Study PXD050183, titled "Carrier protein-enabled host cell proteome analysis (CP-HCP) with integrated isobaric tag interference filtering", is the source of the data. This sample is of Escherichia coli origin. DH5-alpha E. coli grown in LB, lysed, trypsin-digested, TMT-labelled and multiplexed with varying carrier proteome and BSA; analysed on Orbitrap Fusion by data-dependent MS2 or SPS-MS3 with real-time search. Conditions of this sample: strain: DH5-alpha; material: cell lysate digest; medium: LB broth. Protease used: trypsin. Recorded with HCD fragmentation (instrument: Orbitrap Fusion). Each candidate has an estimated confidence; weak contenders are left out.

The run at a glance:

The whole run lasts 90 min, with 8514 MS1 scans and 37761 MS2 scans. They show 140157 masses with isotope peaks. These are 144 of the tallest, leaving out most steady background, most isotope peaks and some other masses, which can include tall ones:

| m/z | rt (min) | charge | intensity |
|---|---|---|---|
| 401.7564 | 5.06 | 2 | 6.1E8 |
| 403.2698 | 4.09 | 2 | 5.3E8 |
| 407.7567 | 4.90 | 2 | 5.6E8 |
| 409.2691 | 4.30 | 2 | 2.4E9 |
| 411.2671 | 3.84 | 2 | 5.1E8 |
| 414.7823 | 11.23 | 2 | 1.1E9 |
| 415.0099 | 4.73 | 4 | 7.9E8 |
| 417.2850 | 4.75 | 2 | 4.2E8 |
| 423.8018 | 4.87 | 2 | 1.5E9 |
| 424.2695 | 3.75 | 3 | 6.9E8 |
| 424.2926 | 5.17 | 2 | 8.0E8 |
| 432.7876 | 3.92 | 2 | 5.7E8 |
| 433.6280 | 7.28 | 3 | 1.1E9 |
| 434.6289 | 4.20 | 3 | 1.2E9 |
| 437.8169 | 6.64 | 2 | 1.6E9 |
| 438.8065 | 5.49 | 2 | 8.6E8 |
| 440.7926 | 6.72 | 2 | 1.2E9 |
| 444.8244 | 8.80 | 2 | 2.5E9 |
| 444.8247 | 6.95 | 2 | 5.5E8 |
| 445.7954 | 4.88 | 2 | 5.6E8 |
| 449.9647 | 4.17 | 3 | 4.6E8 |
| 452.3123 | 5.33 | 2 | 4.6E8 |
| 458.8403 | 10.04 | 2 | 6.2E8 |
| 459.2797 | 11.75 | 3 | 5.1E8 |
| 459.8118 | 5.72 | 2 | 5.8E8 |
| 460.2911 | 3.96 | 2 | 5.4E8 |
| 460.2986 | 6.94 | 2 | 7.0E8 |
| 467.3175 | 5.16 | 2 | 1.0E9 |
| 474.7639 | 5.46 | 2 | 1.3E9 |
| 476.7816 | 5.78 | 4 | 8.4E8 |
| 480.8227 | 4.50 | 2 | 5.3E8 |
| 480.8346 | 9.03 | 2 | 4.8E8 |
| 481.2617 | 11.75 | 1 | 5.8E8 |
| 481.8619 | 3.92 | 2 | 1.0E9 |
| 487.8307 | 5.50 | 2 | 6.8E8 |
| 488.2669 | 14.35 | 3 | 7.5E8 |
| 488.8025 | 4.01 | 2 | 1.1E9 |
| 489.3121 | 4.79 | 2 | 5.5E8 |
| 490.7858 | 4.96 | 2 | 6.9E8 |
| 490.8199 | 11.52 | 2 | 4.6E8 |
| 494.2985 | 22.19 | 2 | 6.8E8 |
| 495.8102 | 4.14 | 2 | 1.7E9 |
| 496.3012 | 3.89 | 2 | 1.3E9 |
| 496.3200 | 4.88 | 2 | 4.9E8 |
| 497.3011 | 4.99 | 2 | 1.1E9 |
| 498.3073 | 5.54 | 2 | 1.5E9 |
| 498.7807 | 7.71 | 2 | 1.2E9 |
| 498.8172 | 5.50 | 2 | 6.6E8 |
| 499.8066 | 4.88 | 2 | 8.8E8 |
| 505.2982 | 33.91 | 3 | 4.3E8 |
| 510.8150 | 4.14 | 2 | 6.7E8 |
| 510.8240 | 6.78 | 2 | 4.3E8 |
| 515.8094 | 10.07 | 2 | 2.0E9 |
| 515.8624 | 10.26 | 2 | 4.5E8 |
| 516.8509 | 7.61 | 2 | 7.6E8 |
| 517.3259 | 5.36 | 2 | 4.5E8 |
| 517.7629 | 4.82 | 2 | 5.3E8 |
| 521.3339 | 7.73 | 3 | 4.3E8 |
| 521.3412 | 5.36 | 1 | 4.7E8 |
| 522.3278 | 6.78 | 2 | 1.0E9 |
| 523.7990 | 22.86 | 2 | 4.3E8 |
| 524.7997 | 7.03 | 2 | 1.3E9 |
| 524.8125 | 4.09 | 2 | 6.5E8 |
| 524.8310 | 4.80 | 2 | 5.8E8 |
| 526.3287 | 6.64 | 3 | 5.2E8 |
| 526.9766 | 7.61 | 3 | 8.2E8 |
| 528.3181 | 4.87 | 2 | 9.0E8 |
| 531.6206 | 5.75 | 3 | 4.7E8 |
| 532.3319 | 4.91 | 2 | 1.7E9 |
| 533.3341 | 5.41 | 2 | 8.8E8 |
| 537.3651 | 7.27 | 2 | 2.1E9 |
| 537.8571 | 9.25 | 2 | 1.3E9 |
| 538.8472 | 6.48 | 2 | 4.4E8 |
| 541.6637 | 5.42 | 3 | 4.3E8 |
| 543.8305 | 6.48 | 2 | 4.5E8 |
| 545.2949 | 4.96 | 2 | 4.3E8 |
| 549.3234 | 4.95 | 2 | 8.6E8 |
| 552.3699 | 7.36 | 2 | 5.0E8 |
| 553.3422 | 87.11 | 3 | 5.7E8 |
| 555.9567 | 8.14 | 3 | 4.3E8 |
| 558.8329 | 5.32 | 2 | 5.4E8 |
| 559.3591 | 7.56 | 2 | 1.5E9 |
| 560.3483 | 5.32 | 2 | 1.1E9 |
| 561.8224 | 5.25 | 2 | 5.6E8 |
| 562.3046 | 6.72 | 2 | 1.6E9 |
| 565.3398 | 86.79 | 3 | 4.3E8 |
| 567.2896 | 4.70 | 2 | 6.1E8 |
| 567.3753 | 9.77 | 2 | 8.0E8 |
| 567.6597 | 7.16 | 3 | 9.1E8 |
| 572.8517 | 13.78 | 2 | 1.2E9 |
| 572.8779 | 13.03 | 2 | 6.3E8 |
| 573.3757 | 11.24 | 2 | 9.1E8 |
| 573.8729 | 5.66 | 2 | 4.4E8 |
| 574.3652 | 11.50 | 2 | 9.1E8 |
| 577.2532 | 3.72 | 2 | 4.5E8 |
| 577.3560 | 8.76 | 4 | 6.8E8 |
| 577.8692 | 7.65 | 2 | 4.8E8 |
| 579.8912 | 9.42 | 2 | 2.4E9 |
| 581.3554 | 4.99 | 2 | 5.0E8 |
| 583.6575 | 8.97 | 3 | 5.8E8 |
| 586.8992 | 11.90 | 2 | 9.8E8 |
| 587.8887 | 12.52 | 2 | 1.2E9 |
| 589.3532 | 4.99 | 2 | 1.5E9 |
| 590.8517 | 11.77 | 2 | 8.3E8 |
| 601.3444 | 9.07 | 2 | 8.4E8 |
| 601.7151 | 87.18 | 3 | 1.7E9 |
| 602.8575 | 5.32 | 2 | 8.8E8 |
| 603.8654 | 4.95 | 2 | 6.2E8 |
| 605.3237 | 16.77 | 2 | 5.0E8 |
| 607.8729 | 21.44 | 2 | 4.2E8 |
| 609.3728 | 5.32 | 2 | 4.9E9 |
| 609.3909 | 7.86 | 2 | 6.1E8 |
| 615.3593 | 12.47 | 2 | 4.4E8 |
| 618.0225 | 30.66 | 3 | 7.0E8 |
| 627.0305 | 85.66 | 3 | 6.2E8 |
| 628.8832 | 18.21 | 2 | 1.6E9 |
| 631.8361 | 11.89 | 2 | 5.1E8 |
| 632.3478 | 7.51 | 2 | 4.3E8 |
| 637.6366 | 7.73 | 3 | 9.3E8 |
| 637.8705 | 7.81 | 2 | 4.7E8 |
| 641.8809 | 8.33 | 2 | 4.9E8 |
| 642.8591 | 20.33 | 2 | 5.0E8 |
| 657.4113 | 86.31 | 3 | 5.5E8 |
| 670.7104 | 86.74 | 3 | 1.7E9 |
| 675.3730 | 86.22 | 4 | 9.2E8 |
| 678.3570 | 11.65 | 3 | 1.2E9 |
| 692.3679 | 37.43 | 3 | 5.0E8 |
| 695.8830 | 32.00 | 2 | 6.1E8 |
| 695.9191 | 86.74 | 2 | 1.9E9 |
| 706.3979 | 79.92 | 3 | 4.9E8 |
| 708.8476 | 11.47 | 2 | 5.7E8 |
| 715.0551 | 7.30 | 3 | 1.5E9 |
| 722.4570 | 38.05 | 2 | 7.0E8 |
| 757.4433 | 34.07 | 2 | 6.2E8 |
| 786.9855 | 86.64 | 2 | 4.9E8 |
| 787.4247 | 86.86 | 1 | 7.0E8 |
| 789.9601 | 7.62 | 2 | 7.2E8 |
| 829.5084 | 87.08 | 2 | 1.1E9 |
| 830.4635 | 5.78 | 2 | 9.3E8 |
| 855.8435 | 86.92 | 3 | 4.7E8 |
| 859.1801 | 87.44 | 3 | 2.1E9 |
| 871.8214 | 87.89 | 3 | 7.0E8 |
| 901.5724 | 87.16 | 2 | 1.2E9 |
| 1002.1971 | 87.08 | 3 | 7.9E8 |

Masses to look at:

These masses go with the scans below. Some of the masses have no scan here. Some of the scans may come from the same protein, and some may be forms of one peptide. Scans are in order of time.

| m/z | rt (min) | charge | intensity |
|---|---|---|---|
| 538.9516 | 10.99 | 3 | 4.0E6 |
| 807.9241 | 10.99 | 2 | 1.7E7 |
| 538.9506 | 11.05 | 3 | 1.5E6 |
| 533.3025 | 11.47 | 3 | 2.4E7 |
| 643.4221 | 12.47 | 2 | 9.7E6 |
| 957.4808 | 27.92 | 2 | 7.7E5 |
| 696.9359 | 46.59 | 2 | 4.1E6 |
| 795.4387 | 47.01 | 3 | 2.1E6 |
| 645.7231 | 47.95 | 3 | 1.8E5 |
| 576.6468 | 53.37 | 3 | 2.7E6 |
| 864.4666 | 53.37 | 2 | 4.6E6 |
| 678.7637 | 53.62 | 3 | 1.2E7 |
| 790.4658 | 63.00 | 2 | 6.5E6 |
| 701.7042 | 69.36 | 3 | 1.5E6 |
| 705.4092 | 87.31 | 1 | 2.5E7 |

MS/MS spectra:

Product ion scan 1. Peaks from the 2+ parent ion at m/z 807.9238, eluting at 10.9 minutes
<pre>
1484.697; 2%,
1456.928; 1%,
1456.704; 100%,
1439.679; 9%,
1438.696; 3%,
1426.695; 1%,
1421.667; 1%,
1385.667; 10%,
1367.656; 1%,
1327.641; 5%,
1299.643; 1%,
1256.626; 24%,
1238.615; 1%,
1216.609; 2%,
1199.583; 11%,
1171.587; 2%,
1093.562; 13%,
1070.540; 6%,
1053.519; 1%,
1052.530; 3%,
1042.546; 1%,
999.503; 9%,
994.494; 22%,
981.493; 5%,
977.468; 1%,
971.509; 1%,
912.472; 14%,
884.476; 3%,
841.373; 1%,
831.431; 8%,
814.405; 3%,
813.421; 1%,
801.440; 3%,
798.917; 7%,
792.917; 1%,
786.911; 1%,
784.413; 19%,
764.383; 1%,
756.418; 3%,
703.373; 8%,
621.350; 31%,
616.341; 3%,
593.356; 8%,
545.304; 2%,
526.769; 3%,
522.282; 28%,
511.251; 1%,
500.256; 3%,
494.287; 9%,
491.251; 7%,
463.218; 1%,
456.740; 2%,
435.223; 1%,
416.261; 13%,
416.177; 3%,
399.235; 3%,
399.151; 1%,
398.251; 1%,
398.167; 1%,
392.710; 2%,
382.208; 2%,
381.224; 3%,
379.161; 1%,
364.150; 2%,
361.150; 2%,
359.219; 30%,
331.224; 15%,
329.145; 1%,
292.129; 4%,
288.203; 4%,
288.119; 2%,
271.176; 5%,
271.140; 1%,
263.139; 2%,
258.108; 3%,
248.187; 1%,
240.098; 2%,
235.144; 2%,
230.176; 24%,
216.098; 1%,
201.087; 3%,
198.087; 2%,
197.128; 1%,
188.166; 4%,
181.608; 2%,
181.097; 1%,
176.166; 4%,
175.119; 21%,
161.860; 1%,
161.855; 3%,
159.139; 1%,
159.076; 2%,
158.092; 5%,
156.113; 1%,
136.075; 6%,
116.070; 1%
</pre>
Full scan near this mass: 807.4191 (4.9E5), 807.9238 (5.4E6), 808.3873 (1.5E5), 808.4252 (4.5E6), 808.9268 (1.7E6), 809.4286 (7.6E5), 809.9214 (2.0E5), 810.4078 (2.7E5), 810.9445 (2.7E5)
What each peak is: y1 +R (175.12), y2 +L (288.20), y3 +Q (416.26), y4 +E (545.30), y5 +A (616.34), y6 +S (703.37), y7 +Q (831.43), y8 +Y (994.49), y9 +V (1093.56), y10 +Y (1256.63), b2 +(tmt)-EY (522.28), b3 +V (621.35), b4 +Y (784.41), b5 +Q (912.47), b6 +S (999.50), b7 +A (1070.54), b8 +E (1199.58), b9 +Q (1327.64), y1-NH3 (158.09), y2-NH3 (271.18), y3-H2O (398.25), y3-NH3 (399.24), y7-H2O (813.42), y7-NH3 (814.41), y8-NH3 (977.47), y10-H2O (1238.62), b6-H2O (981.49), b7-H2O (1052.53), b7-NH3 (1053.52), a2 (494.29), a3 (593.36), a5 (884.48), a6 (971.51), a7 (1042.55), a8 (1171.59), a9 (1299.64), parent-H2O++ (798.92), int(SA) (159.08), int(QS-H2O) (198.09), int(AE) (201.09), int(QS) (216.10), int(YV-CO) (235.14), int(EQ-H2O) (240.10), int(EQ) (258.11), int(YV) (263.14), int(SAE) (288.12), int(YQ) (292.13), int(AEQ) (329.15), int(YQS-H2O) (361.15), int(YQS) (379.16), int(QSAE) (416.18), imm(Y) (136.08)
Shortlist:
  (tmt)-EYVYQSAEQLR	99%

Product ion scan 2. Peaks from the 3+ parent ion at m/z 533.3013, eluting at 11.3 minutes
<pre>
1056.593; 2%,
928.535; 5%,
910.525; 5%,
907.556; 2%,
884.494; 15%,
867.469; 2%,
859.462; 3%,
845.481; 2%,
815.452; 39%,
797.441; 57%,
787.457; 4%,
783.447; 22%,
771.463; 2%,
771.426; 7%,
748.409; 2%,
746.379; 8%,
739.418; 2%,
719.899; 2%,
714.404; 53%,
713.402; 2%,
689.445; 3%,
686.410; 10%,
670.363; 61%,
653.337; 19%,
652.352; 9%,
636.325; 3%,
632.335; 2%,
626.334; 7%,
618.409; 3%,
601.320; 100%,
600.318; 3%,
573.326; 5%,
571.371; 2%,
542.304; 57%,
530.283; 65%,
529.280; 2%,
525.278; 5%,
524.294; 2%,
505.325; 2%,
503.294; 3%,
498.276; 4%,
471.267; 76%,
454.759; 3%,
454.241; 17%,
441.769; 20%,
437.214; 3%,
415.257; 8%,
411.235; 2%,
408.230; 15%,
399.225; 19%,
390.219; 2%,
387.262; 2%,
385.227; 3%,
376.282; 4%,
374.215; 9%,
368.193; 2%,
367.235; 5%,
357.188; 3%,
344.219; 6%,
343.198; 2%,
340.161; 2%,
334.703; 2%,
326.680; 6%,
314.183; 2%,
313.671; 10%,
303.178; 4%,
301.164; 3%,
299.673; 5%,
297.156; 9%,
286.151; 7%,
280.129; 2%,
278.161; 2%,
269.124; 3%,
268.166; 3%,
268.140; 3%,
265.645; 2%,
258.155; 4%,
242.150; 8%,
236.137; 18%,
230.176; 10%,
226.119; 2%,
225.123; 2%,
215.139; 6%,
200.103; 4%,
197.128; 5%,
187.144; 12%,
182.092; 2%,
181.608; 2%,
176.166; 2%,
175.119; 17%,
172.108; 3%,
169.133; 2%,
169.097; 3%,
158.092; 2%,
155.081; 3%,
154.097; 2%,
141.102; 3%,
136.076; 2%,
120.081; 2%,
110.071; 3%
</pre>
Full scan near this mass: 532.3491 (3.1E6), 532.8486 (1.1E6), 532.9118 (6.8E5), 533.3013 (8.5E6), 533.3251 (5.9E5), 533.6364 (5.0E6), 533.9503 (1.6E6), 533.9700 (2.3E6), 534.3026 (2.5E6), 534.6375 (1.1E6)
What each peak is: y1 +R (175.12), y2 +Q (303.18), y3 +A (374.22), y4 +P (471.27), y4++ (236.14), y5 +A (542.30), y6 +Q (670.36), y7 +L (783.45), y8 +T (884.49), b4 (601.32), b5 +L (714.40), b6 +T (815.45), b7 +L (928.54), b8 +Q (1056.59), y1-NH3 (158.09), y2-NH3 (286.15), y3-NH3 (357.19), y4-NH3 (454.24), y5-NH3 (525.28), y6-NH3 (653.34), y8-NH3 (867.47), b6-H2O (797.44), b7-H2O (910.53), int(AP-CO) (141.10), int(AP) (169.10), int(QA-CO) (172.11), int(LT-CO) (187.14), int(LT-H2O) (197.13), int(QA) (200.10), int(LT) (215.14), int(LQ) (242.15), int(QAP) (297.16), int(TLQ) (343.20), int(QAPA) (368.19)
Shortlist:
  (tmt)-NADALTLQAPAQR	99%

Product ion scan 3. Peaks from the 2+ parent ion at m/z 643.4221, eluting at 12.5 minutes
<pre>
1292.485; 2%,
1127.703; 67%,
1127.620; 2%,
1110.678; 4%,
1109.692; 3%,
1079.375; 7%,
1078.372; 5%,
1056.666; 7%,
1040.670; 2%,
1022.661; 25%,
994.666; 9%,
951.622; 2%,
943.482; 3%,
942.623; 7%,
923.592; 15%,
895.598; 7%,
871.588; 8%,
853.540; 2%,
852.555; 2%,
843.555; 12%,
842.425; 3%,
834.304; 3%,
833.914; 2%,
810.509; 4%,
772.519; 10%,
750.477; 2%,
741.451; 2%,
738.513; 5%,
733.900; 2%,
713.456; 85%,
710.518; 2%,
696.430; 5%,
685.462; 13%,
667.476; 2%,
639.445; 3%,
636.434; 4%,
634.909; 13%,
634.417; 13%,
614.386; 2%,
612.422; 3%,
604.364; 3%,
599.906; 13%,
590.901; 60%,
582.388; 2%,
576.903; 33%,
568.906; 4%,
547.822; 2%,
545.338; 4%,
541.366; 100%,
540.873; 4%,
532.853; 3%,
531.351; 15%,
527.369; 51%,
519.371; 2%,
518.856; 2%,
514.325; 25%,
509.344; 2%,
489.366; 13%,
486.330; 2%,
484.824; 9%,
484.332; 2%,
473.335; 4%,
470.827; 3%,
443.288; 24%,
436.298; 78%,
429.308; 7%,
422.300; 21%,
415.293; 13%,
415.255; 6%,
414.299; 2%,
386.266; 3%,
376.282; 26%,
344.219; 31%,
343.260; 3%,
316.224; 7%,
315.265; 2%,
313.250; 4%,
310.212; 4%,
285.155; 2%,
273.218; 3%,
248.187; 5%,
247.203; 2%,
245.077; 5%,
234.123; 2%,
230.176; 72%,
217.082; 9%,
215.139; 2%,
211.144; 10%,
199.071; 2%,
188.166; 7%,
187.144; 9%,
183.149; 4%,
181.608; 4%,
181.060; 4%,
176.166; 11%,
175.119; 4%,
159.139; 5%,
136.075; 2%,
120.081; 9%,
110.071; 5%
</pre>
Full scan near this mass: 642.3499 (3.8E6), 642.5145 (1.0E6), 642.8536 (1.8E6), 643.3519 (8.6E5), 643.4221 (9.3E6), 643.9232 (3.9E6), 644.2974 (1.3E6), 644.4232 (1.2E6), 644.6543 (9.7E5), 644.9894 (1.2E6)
What each peak is: y4 (415.26), y5 +K(tmt) (772.52), y6 +A (843.56), y7 +V (942.62), b1 +(tmt)-N (344.22), b2 +V (443.29), b3 +A (514.33), b4 +K(tmt) (871.59), b4++ (436.30), b5++ +P (484.82), b6++ +L (541.37), b7++ +V (590.90), b5-NH3 (951.62), b6-NH3++ (532.85), b7-NH3++ (582.39), a1 (316.22), a2 (415.29), a3 (486.33), parent-H2O++ (634.42), parent-NH3++ (634.91), int(AK(tmt)PL) (639.45), int(K(tmt)PLV) (667.48)
Shortlist:
  (tmt)-NVAK(tmt)PLVS	99%

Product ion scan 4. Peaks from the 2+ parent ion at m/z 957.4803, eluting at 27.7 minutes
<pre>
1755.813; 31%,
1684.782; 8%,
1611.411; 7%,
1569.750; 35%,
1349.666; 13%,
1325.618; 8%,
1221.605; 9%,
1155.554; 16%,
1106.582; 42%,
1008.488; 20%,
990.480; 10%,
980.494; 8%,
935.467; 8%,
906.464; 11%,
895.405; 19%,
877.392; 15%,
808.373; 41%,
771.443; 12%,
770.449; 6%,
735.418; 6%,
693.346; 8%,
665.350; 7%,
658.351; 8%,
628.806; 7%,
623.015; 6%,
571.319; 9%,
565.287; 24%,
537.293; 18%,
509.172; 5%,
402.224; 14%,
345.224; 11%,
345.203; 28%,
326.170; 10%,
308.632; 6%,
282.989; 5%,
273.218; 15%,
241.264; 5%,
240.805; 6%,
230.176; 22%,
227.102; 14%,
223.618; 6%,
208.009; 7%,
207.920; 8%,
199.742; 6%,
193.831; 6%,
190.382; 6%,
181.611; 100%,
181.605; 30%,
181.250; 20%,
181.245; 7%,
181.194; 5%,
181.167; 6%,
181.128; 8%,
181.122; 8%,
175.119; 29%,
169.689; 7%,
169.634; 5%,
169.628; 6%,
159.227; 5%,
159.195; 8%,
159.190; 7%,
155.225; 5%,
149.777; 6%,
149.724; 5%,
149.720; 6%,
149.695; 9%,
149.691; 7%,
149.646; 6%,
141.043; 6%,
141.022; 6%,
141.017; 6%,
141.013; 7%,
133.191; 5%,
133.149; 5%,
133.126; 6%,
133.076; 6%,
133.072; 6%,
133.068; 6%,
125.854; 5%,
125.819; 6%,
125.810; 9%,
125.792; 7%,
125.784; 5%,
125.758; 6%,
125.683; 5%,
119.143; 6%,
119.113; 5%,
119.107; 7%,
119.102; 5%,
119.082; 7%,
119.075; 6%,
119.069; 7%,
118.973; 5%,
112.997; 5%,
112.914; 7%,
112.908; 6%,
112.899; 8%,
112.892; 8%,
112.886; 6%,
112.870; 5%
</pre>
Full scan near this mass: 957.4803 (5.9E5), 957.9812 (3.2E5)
What each peak is: y1 +R (175.12), y3 +VA (345.22), y5 +PE (571.32), y6 +S (658.35), y8 +FT (906.46), y10 +SL (1106.58), y11 +D (1221.61), y12 +Q (1349.67), b1 +(tmt)-N(deam) (345.20), b2 +G (402.22), b3 +Y (565.29), b4 +Q (693.35), b5 +D (808.37), b6 +S (895.41), b7 +L (1008.49), b8 +F (1155.55), b12 (1569.75), b6-H2O (877.39), b7-H2O (990.48), b10-H2O (1325.62), a3 (537.29), a4 (665.35), a7 (980.49), int(PEV) (326.17)
Shortlist:
  (tmt)-N(deam)GYQDSLFTSPEVAR	99%

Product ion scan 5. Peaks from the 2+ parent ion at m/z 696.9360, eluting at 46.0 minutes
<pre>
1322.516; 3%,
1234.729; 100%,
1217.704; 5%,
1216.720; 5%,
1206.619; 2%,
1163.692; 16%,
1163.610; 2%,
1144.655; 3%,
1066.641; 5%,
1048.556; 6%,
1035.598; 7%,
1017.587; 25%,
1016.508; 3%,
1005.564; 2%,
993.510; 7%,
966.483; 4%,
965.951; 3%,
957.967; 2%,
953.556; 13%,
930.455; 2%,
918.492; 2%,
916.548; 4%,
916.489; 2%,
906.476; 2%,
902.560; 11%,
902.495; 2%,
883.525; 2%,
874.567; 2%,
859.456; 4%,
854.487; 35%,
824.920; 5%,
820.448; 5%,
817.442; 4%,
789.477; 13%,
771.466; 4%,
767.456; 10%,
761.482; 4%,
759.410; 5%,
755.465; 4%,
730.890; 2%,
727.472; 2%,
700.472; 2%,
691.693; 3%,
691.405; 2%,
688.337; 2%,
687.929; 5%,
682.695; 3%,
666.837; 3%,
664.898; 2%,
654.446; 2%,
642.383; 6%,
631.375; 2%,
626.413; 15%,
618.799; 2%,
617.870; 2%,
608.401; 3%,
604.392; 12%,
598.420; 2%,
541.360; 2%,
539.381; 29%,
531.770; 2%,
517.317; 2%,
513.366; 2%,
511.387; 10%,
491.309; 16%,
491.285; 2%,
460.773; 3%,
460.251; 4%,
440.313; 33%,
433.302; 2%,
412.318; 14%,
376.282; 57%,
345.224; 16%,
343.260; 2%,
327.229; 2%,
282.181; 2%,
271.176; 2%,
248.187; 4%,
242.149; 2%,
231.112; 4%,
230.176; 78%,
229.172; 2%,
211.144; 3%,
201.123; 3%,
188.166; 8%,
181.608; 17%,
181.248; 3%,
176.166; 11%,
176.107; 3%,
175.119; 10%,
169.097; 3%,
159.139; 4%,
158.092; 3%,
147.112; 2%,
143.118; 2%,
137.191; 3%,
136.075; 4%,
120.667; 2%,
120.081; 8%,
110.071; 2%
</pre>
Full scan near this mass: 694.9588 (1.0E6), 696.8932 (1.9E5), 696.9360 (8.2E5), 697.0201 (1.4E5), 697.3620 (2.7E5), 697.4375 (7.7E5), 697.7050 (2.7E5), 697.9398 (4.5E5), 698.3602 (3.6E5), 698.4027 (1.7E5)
What each peak is: y1 +K(tmt) (376.28), y2 +D (491.31), y3 +I (604.39), y4 +Y (767.46), y5 +S (854.49), y6 +V (953.56), y7 +L (1066.64), b1 +(tmt)-P (327.23), b2 +L (440.31), b3 +V (539.38), b4 +S (626.41), b5 +Y (789.48), b6 +I (902.56), b7 +D (1017.59), b4-H2O (608.40), b5-H2O (771.47), a2 (412.32), a3 (511.39), a4 (598.42), a5 (761.48), a6 (874.57), parent-H2O++ (687.93), imm(Y) (136.08)
Shortlist:
  (tmt)-PLVSYIDK(tmt)	99%

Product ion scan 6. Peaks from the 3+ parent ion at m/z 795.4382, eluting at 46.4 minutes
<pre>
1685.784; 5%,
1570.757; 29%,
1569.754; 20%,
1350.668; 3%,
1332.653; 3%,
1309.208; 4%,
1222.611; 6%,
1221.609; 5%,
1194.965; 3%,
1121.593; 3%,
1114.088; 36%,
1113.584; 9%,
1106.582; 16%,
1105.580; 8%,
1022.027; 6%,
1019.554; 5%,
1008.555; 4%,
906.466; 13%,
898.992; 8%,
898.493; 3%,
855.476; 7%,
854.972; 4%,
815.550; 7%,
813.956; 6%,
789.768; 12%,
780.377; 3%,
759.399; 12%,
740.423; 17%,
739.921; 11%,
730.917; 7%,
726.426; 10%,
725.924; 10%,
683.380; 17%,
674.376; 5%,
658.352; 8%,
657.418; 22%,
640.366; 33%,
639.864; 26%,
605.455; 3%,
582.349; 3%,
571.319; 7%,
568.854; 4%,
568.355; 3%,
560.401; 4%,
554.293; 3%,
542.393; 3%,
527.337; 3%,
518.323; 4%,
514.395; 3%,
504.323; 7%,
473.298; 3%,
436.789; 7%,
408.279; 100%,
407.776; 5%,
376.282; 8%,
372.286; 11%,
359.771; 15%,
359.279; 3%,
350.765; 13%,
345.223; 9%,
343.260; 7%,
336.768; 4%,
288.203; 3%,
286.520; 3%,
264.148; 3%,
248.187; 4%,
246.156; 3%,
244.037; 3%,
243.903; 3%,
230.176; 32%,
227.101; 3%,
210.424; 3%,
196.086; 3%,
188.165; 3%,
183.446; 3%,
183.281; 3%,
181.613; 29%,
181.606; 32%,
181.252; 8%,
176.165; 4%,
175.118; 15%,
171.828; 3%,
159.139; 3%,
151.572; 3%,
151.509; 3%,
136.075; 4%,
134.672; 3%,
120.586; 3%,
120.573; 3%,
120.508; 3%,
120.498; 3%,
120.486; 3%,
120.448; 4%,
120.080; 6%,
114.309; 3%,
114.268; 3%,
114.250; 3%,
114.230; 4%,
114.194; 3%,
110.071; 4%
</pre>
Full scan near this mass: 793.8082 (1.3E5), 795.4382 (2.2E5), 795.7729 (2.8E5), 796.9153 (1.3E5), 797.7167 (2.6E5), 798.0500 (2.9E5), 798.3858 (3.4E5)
Relative to scan 4, the neutral mass is about 470.35 Da heavier. Shared peaks include that scan's y1, y3, y5, y6, y8, y10 and y11. Shifted by that mass: scan 4's b1 to 815.55 (b3 here).
What each peak is: y1 +R (175.12), y2 +A (246.16), y3 +V (345.22), y5 +PE (571.32), y6 +S (658.35), y7 +T (759.40), y8 +F (906.47), y9 +L (1019.55), y10 +S (1106.58), y11 +D (1221.61), y14 +GYQ (1569.75), b1 +(tmt)-L (343.26), b2++ +K(tmt) (350.77), b3 +N(deam) (815.55), b3++ (408.28), b4++ +G (436.79), b5++ +Y (518.32), b6++ +Q (582.35), b7++ +D (639.86), b8++ +S (683.38), b9++ +L (739.92), b16++ (1105.58), y5-NH3 (554.29), y12-NH3 (1332.65), b8-H2O++ (674.38), b9-H2O++ (730.92), b11-H2O++ (854.97), b11-NH3++ (855.48), b12-H2O++ (898.49), b12-NH3++ (898.99), parent-NH3+++ (789.77), int(PE) (227.10), imm(F) (120.08), imm(Y) (136.08), b7++ M+1 (640.37), b9++ M+1 (740.42), y11 M+1 (1222.61), y14 M+1 (1570.76)
Shortlist:
  (tmt)-LK(tmt)N(deam)GYQDSLFTSPEVAR	99%

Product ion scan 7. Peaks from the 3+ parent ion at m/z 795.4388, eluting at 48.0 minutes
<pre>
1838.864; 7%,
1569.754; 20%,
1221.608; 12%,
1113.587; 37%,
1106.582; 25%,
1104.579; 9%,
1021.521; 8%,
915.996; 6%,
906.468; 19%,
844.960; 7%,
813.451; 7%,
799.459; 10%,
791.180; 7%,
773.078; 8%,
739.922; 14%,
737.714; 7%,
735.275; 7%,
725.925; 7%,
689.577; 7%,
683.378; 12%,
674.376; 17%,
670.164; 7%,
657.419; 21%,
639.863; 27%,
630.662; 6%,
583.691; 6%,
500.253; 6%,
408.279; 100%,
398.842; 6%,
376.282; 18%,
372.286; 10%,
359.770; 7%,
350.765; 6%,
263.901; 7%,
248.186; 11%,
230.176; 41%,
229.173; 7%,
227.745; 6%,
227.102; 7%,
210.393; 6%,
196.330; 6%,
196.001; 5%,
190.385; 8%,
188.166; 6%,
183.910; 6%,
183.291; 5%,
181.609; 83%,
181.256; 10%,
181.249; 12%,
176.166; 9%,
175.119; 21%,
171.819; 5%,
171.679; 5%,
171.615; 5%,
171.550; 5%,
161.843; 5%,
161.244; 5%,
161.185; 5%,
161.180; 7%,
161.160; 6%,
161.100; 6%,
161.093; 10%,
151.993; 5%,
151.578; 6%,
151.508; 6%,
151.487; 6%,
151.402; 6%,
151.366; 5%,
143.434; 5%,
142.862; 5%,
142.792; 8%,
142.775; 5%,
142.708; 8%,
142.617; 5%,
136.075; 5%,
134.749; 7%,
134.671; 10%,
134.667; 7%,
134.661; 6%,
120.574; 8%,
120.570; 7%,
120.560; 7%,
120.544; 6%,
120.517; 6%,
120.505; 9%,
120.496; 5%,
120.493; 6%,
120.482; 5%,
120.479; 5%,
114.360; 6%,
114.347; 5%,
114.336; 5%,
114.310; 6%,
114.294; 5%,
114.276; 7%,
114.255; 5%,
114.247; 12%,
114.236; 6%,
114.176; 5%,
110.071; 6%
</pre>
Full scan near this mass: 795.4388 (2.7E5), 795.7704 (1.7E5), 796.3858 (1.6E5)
The same precursor as scan 6, but 2 min later. Recurring here: that scan's b7++, b8++, b9++, y1, y8, y10, y11 and y14.
What each peak is: y1 +R (175.12), y8 (906.47), y10 +SL (1106.58), y11 +D (1221.61), y14 +GYQ (1569.75), y16++ +K(tmt)N(deam) (1021.52), b2++ +(tmt)-LK(tmt) (350.77), b3++ +N(deam) (408.28), b7++ (639.86), b8++ +S (683.38), b9++ +L (739.92), b10++ +F (813.45), b8-H2O++ (674.38), imm(Y) (136.08)
Shortlist:
  (tmt)-LK(tmt)N(deam)GYQDSLFTSPEVAR	99%

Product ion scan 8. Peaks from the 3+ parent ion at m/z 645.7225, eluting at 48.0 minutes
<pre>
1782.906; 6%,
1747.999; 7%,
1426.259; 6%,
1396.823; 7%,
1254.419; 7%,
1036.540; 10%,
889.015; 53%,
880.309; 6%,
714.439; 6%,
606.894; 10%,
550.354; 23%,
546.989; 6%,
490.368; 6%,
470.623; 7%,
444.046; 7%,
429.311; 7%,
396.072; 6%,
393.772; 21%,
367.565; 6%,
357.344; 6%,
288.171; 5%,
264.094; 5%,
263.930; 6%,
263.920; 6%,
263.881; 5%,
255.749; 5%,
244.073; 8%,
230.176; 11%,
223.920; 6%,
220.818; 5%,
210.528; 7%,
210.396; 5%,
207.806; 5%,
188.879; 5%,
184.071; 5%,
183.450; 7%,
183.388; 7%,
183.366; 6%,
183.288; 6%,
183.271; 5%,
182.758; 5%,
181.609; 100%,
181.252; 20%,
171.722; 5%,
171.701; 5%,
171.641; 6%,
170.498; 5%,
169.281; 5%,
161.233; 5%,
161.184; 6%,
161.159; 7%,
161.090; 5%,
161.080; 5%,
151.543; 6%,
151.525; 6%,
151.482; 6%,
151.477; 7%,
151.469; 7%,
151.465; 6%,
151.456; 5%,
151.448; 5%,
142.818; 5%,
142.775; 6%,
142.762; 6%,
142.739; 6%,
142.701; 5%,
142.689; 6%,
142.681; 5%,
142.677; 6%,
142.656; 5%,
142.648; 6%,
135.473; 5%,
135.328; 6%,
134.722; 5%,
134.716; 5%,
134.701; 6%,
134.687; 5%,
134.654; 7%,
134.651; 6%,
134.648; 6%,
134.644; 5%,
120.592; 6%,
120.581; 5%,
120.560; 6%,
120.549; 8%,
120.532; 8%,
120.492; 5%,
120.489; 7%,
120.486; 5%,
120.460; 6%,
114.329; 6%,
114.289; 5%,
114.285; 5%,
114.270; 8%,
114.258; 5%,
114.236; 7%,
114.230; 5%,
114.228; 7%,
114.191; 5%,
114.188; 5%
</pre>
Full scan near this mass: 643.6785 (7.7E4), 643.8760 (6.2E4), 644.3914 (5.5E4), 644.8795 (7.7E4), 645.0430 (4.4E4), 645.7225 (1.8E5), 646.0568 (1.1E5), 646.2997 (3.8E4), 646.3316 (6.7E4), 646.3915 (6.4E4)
What each peak is: y9 (1036.54), b3++ +(tmt)-K(tmt)AQ (393.77), b6++ +IAE (550.35), b7++ +L (606.89), b9++ +QS (714.44)
Shortlist:
  (tmt)-K(tmt)AQIAELQSFVSR	90%

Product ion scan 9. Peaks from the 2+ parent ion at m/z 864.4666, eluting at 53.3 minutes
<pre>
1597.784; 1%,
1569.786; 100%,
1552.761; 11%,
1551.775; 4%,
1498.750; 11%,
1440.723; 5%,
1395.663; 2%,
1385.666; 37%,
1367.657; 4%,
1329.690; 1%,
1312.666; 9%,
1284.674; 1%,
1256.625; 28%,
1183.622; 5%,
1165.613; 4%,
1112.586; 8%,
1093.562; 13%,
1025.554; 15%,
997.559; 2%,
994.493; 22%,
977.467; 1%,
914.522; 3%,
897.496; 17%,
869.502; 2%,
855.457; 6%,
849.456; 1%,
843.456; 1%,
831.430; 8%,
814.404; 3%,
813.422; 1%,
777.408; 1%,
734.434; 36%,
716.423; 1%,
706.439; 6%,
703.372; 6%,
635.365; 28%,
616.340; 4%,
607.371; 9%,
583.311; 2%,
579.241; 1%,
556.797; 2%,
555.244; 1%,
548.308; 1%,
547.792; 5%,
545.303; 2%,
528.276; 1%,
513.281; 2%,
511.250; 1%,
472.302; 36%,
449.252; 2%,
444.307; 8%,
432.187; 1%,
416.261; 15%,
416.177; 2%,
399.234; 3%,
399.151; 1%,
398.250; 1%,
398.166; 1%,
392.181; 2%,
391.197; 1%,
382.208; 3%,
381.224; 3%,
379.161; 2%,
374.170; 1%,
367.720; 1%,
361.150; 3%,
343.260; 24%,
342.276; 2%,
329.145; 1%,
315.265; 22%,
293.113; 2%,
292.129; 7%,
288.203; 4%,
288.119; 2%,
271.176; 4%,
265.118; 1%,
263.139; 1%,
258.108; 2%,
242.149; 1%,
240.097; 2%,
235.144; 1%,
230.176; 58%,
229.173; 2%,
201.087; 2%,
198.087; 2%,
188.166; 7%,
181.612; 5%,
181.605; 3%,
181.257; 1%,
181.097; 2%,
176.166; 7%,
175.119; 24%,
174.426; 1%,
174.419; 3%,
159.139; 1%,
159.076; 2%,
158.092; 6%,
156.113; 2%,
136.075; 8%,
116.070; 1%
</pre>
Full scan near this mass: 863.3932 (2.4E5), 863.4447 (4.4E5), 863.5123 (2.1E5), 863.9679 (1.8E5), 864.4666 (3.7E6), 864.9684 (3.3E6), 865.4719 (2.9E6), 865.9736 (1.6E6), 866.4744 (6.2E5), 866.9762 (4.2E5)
Against scan 1, this peptide measures about 113.09 Da heavier. The peaks in common include scan 1's y3, y4, y5, y6, y7, y8, y9 and y10. Shifted by that mass: scan 1's b2 to 635.37 (b3 here), b3 to 734.43 (b4 here), b4 to 897.50 (b5 here), b5 to 1025.55 (b6 here), b6 to 1112.59 (b7 here).
What each peak is: y1 +R (175.12), y2 +L (288.20), y3 +Q (416.26), y4 +E (545.30), y5 +A (616.34), y6 +S (703.37), y7 +Q (831.43), y8 +Y (994.49), y9 +V (1093.56), y10 +Y (1256.63), y11 +E (1385.67), b3 +(tmt)-IEY (635.37), b4 +V (734.43), b5 +Y (897.50), b6 +Q (1025.55), b7 +S (1112.59), b8 +A (1183.62), b9 +E (1312.67), b10 +Q (1440.72), y1-NH3 (158.09), y2-NH3 (271.18), y3-H2O (398.25), y3-NH3 (399.23), y4-NH3 (528.28), y7-H2O (813.42), y7-NH3 (814.40), y8-NH3 (977.47), y11-H2O (1367.66), b4-H2O (716.42), b8-H2O (1165.61), a3 (607.37), a5 (869.50), a6 (997.56), a9 (1284.67), parent-H2O++ (855.46), int(SA) (159.08), int(AE) (201.09), int(YV-CO) (235.14), int(EQ-H2O) (240.10), int(QL) (242.15), int(EQ) (258.11), int(YV) (263.14), int(EY-CO) (265.12), int(SAE) (288.12), int(YQ) (292.13), int(EY) (293.11), int(AEQ) (329.15), int(YQS-H2O) (361.15), int(EYV-H2O) (374.17), int(YQS) (379.16), int(VYQ) (391.20), int(EYV) (392.18), int(QSAE) (416.18), int(EYVY) (555.24), imm(Y) (136.08)
Shortlist:
  (tmt)-IEYVYQSAEQLR	99%

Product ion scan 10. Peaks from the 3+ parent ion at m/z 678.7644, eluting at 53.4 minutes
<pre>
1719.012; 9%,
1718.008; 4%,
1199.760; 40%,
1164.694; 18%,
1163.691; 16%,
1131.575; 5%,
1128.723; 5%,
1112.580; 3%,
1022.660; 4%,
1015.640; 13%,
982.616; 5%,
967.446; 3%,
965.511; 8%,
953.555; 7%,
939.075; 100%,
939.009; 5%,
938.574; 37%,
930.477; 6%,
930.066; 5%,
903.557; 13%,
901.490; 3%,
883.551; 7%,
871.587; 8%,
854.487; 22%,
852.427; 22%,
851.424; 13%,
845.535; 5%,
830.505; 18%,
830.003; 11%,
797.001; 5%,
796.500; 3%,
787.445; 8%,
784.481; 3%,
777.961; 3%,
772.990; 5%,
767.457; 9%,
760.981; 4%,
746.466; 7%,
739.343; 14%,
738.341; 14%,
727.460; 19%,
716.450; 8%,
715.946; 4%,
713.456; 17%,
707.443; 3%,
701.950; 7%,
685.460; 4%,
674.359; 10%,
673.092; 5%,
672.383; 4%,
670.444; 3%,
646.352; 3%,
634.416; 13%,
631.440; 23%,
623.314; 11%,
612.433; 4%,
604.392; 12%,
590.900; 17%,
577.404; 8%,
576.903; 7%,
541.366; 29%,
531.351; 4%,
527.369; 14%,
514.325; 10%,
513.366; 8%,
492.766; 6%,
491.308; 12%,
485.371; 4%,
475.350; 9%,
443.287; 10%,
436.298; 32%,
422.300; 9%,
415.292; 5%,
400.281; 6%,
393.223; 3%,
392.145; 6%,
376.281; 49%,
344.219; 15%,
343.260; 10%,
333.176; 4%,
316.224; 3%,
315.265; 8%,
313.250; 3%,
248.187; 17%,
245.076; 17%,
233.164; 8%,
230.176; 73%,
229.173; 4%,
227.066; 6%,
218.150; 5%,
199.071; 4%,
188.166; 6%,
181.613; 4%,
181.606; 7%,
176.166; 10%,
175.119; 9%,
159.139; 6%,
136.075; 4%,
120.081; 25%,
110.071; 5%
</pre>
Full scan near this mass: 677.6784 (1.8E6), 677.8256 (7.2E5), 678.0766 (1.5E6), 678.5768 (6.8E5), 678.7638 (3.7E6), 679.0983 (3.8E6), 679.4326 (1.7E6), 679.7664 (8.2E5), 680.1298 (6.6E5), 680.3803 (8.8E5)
Compared with scan 5, the neutral mass is about 641.41 Da heavier. Shared peaks include scan 5's y1, y2, y3, y4, y5 and y6.
What each peak is: y1 +K(tmt) (376.28), y2 +D (491.31), y3 +I (604.39), y4 +Y (767.46), y5 +S (854.49), y6 +V (953.56), y8 +PL (1163.69), y9++ +K(tmt) (760.98), y10++ +A (796.50), b1 +(tmt)-N (344.22), b2 +V (443.29), b3 +A (514.33), b4 +K(tmt) (871.59), b4++ (436.30), b6++ +PL (541.37), b7++ +V (590.90), b8++ +S (634.42), b9++ +Y (715.95), b11++ +ID (830.00), b9-NH3++ (707.44), a1 (316.22), a2 (415.29), parent-NH3+++ (673.09), imm(Y) (136.08), y10++ M+1 (797.00), b11++ M+1 (830.51), y8 M+1 (1164.69)
Shortlist:
  (tmt)-NVAK(tmt)PLVSYIDK(tmt)	99%

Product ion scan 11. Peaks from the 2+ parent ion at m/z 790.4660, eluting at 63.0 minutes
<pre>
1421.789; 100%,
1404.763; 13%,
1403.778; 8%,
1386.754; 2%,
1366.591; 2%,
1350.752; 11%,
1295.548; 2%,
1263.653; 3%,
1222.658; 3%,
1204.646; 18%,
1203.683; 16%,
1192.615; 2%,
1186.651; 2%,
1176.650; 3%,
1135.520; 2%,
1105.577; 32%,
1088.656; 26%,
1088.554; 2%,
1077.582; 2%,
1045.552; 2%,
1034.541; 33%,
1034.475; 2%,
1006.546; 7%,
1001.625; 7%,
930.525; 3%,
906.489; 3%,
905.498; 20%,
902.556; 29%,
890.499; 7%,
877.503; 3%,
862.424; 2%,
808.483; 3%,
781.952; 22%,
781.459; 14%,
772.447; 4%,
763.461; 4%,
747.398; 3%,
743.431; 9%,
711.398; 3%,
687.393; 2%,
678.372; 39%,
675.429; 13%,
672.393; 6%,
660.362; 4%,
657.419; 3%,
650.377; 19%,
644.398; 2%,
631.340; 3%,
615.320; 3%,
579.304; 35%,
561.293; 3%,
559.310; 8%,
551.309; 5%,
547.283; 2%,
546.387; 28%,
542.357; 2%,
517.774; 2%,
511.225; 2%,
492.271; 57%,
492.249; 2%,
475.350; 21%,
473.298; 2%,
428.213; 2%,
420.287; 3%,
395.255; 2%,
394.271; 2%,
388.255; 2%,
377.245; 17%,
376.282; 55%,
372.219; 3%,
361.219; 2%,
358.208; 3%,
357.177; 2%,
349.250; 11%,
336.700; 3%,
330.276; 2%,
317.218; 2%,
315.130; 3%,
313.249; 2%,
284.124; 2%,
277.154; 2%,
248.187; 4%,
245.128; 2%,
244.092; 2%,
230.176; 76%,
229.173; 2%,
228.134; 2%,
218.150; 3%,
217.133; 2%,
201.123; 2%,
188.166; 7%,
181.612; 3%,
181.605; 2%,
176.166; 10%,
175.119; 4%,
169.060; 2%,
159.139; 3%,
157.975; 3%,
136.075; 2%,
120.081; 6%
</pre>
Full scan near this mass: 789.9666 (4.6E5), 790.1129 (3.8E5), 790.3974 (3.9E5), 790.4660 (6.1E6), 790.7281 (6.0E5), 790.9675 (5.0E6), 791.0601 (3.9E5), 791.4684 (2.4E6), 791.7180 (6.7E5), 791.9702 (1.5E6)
What each peak is: y1 +K(tmt) (376.28), y2 +V (475.35), y3 +A (546.39), y4 +E (675.43), y6 +LN (902.56), y7 +V (1001.63), y8 +S (1088.66), y9 +D (1203.68), b1 +(tmt)-F (377.25), b2 +D (492.27), b3 +S (579.30), b4 +V (678.37), b6 +LN (905.50), b7 +E (1034.54), b8 +A (1105.58), b9 +V (1204.65), y4-H2O (657.42), y5-NH3 (772.45), b3-H2O (561.29), b4-H2O (660.36), b8-NH3 (1088.55), b9-H2O (1186.65), a1 (349.25), a3 (551.31), a4 (650.38), a6 (877.50), a7 (1006.55), a8 (1077.58), a9 (1176.65), parent-H2O++ (781.46), parent-NH3++ (781.95), int(LN) (228.13), int(NE) (244.09), int(NEA) (315.13), int(LNE) (357.18), int(LNEA) (428.21), imm(F) (120.08)
Shortlist:
  (tmt)-FDSVLNEAVK(tmt)	99%

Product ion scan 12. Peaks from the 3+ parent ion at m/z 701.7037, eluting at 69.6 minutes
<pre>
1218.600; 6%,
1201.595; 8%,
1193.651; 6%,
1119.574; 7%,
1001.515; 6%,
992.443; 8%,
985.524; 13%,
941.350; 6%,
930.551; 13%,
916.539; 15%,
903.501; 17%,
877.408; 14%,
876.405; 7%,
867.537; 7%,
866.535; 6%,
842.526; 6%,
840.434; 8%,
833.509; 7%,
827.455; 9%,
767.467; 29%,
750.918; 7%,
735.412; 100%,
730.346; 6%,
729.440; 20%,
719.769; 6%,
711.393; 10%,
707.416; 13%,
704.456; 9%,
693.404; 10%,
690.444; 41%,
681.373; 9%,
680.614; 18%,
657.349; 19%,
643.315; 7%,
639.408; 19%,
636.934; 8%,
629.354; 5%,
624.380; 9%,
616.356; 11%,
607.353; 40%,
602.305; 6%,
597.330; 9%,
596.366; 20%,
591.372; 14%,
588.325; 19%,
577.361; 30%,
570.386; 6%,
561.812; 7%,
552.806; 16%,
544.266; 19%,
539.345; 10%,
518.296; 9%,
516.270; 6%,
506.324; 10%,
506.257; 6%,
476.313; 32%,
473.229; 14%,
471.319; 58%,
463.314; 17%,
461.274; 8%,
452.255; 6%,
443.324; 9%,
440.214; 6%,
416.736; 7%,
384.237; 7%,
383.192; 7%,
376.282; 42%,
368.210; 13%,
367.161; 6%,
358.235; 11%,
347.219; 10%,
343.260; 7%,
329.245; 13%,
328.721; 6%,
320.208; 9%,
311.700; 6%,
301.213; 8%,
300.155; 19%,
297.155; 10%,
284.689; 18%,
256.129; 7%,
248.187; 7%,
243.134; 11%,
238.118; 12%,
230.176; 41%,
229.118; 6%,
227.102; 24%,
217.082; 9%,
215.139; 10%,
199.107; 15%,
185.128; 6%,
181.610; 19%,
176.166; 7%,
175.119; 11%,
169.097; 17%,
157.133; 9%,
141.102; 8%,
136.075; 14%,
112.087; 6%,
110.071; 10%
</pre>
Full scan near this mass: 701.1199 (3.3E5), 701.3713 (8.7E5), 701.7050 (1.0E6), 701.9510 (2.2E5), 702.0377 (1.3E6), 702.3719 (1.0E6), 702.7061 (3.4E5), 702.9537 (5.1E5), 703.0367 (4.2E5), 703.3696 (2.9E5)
What each peak is: y1 +K(tmt) (376.28), y2 +Y (539.35), y3 +G (596.37), y4 +D (711.39), y5 +E (840.43), b1 +(tmt)-I (343.26), b2 +Y (506.32), b3 +A (577.36), b4 +L (690.44), b6 +PE (916.54), imm(Y) (136.08)
Shortlist:
  (tmt)-IYALPEMSEEDGYK(tmt)	99%

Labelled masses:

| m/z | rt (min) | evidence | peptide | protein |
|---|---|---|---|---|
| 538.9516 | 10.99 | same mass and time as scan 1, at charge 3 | (tmt)-EYVYQSAEQLR | agp |
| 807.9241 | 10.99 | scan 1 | (tmt)-EYVYQSAEQLR | agp |
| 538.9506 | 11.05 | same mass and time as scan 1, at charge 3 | (tmt)-EYVYQSAEQLR | agp |
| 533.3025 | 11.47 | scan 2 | (tmt)-NADALTLQAPAQR | agp |
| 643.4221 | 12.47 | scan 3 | (tmt)-NVAK(tmt)PLVS | agp |
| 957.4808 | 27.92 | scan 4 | (tmt)-N(deam)GYQDSLFTSPEVAR | agp |
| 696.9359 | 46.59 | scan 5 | (tmt)-PLVSYIDK(tmt) | agp |
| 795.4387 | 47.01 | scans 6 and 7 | (tmt)-LK(tmt)N(deam)GYQDSLFTSPEVAR | agp |
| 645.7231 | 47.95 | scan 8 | (tmt)-K(tmt)AQIAELQSFVSR | ybiT |
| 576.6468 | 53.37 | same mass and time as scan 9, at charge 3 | (tmt)-IEYVYQSAEQLR | agp |
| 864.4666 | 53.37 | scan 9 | (tmt)-IEYVYQSAEQLR | agp |
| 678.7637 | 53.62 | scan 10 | (tmt)-NVAK(tmt)PLVSYIDK(tmt) | agp |
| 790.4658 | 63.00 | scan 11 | (tmt)-FDSVLNEAVK(tmt) | agp |
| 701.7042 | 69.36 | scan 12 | (tmt)-IYALPEMSEEDGYK(tmt) | ybiT |
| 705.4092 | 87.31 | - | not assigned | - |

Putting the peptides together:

- Scans 1, 2, 3, 4, 5, 6, 7, 9, 10 and 11: 9 peptides of Glucose-1-phosphatase (agp, P19926). These scans cover residues 265-293, 359-383 and 404-413 of its 413 residues.
- Scans 8 and 12: 2 peptides of Probable ATP-binding protein YbiT (ybiT, P0A9U5). These scans cover residues 102-115 and 259-271 of its 530 residues.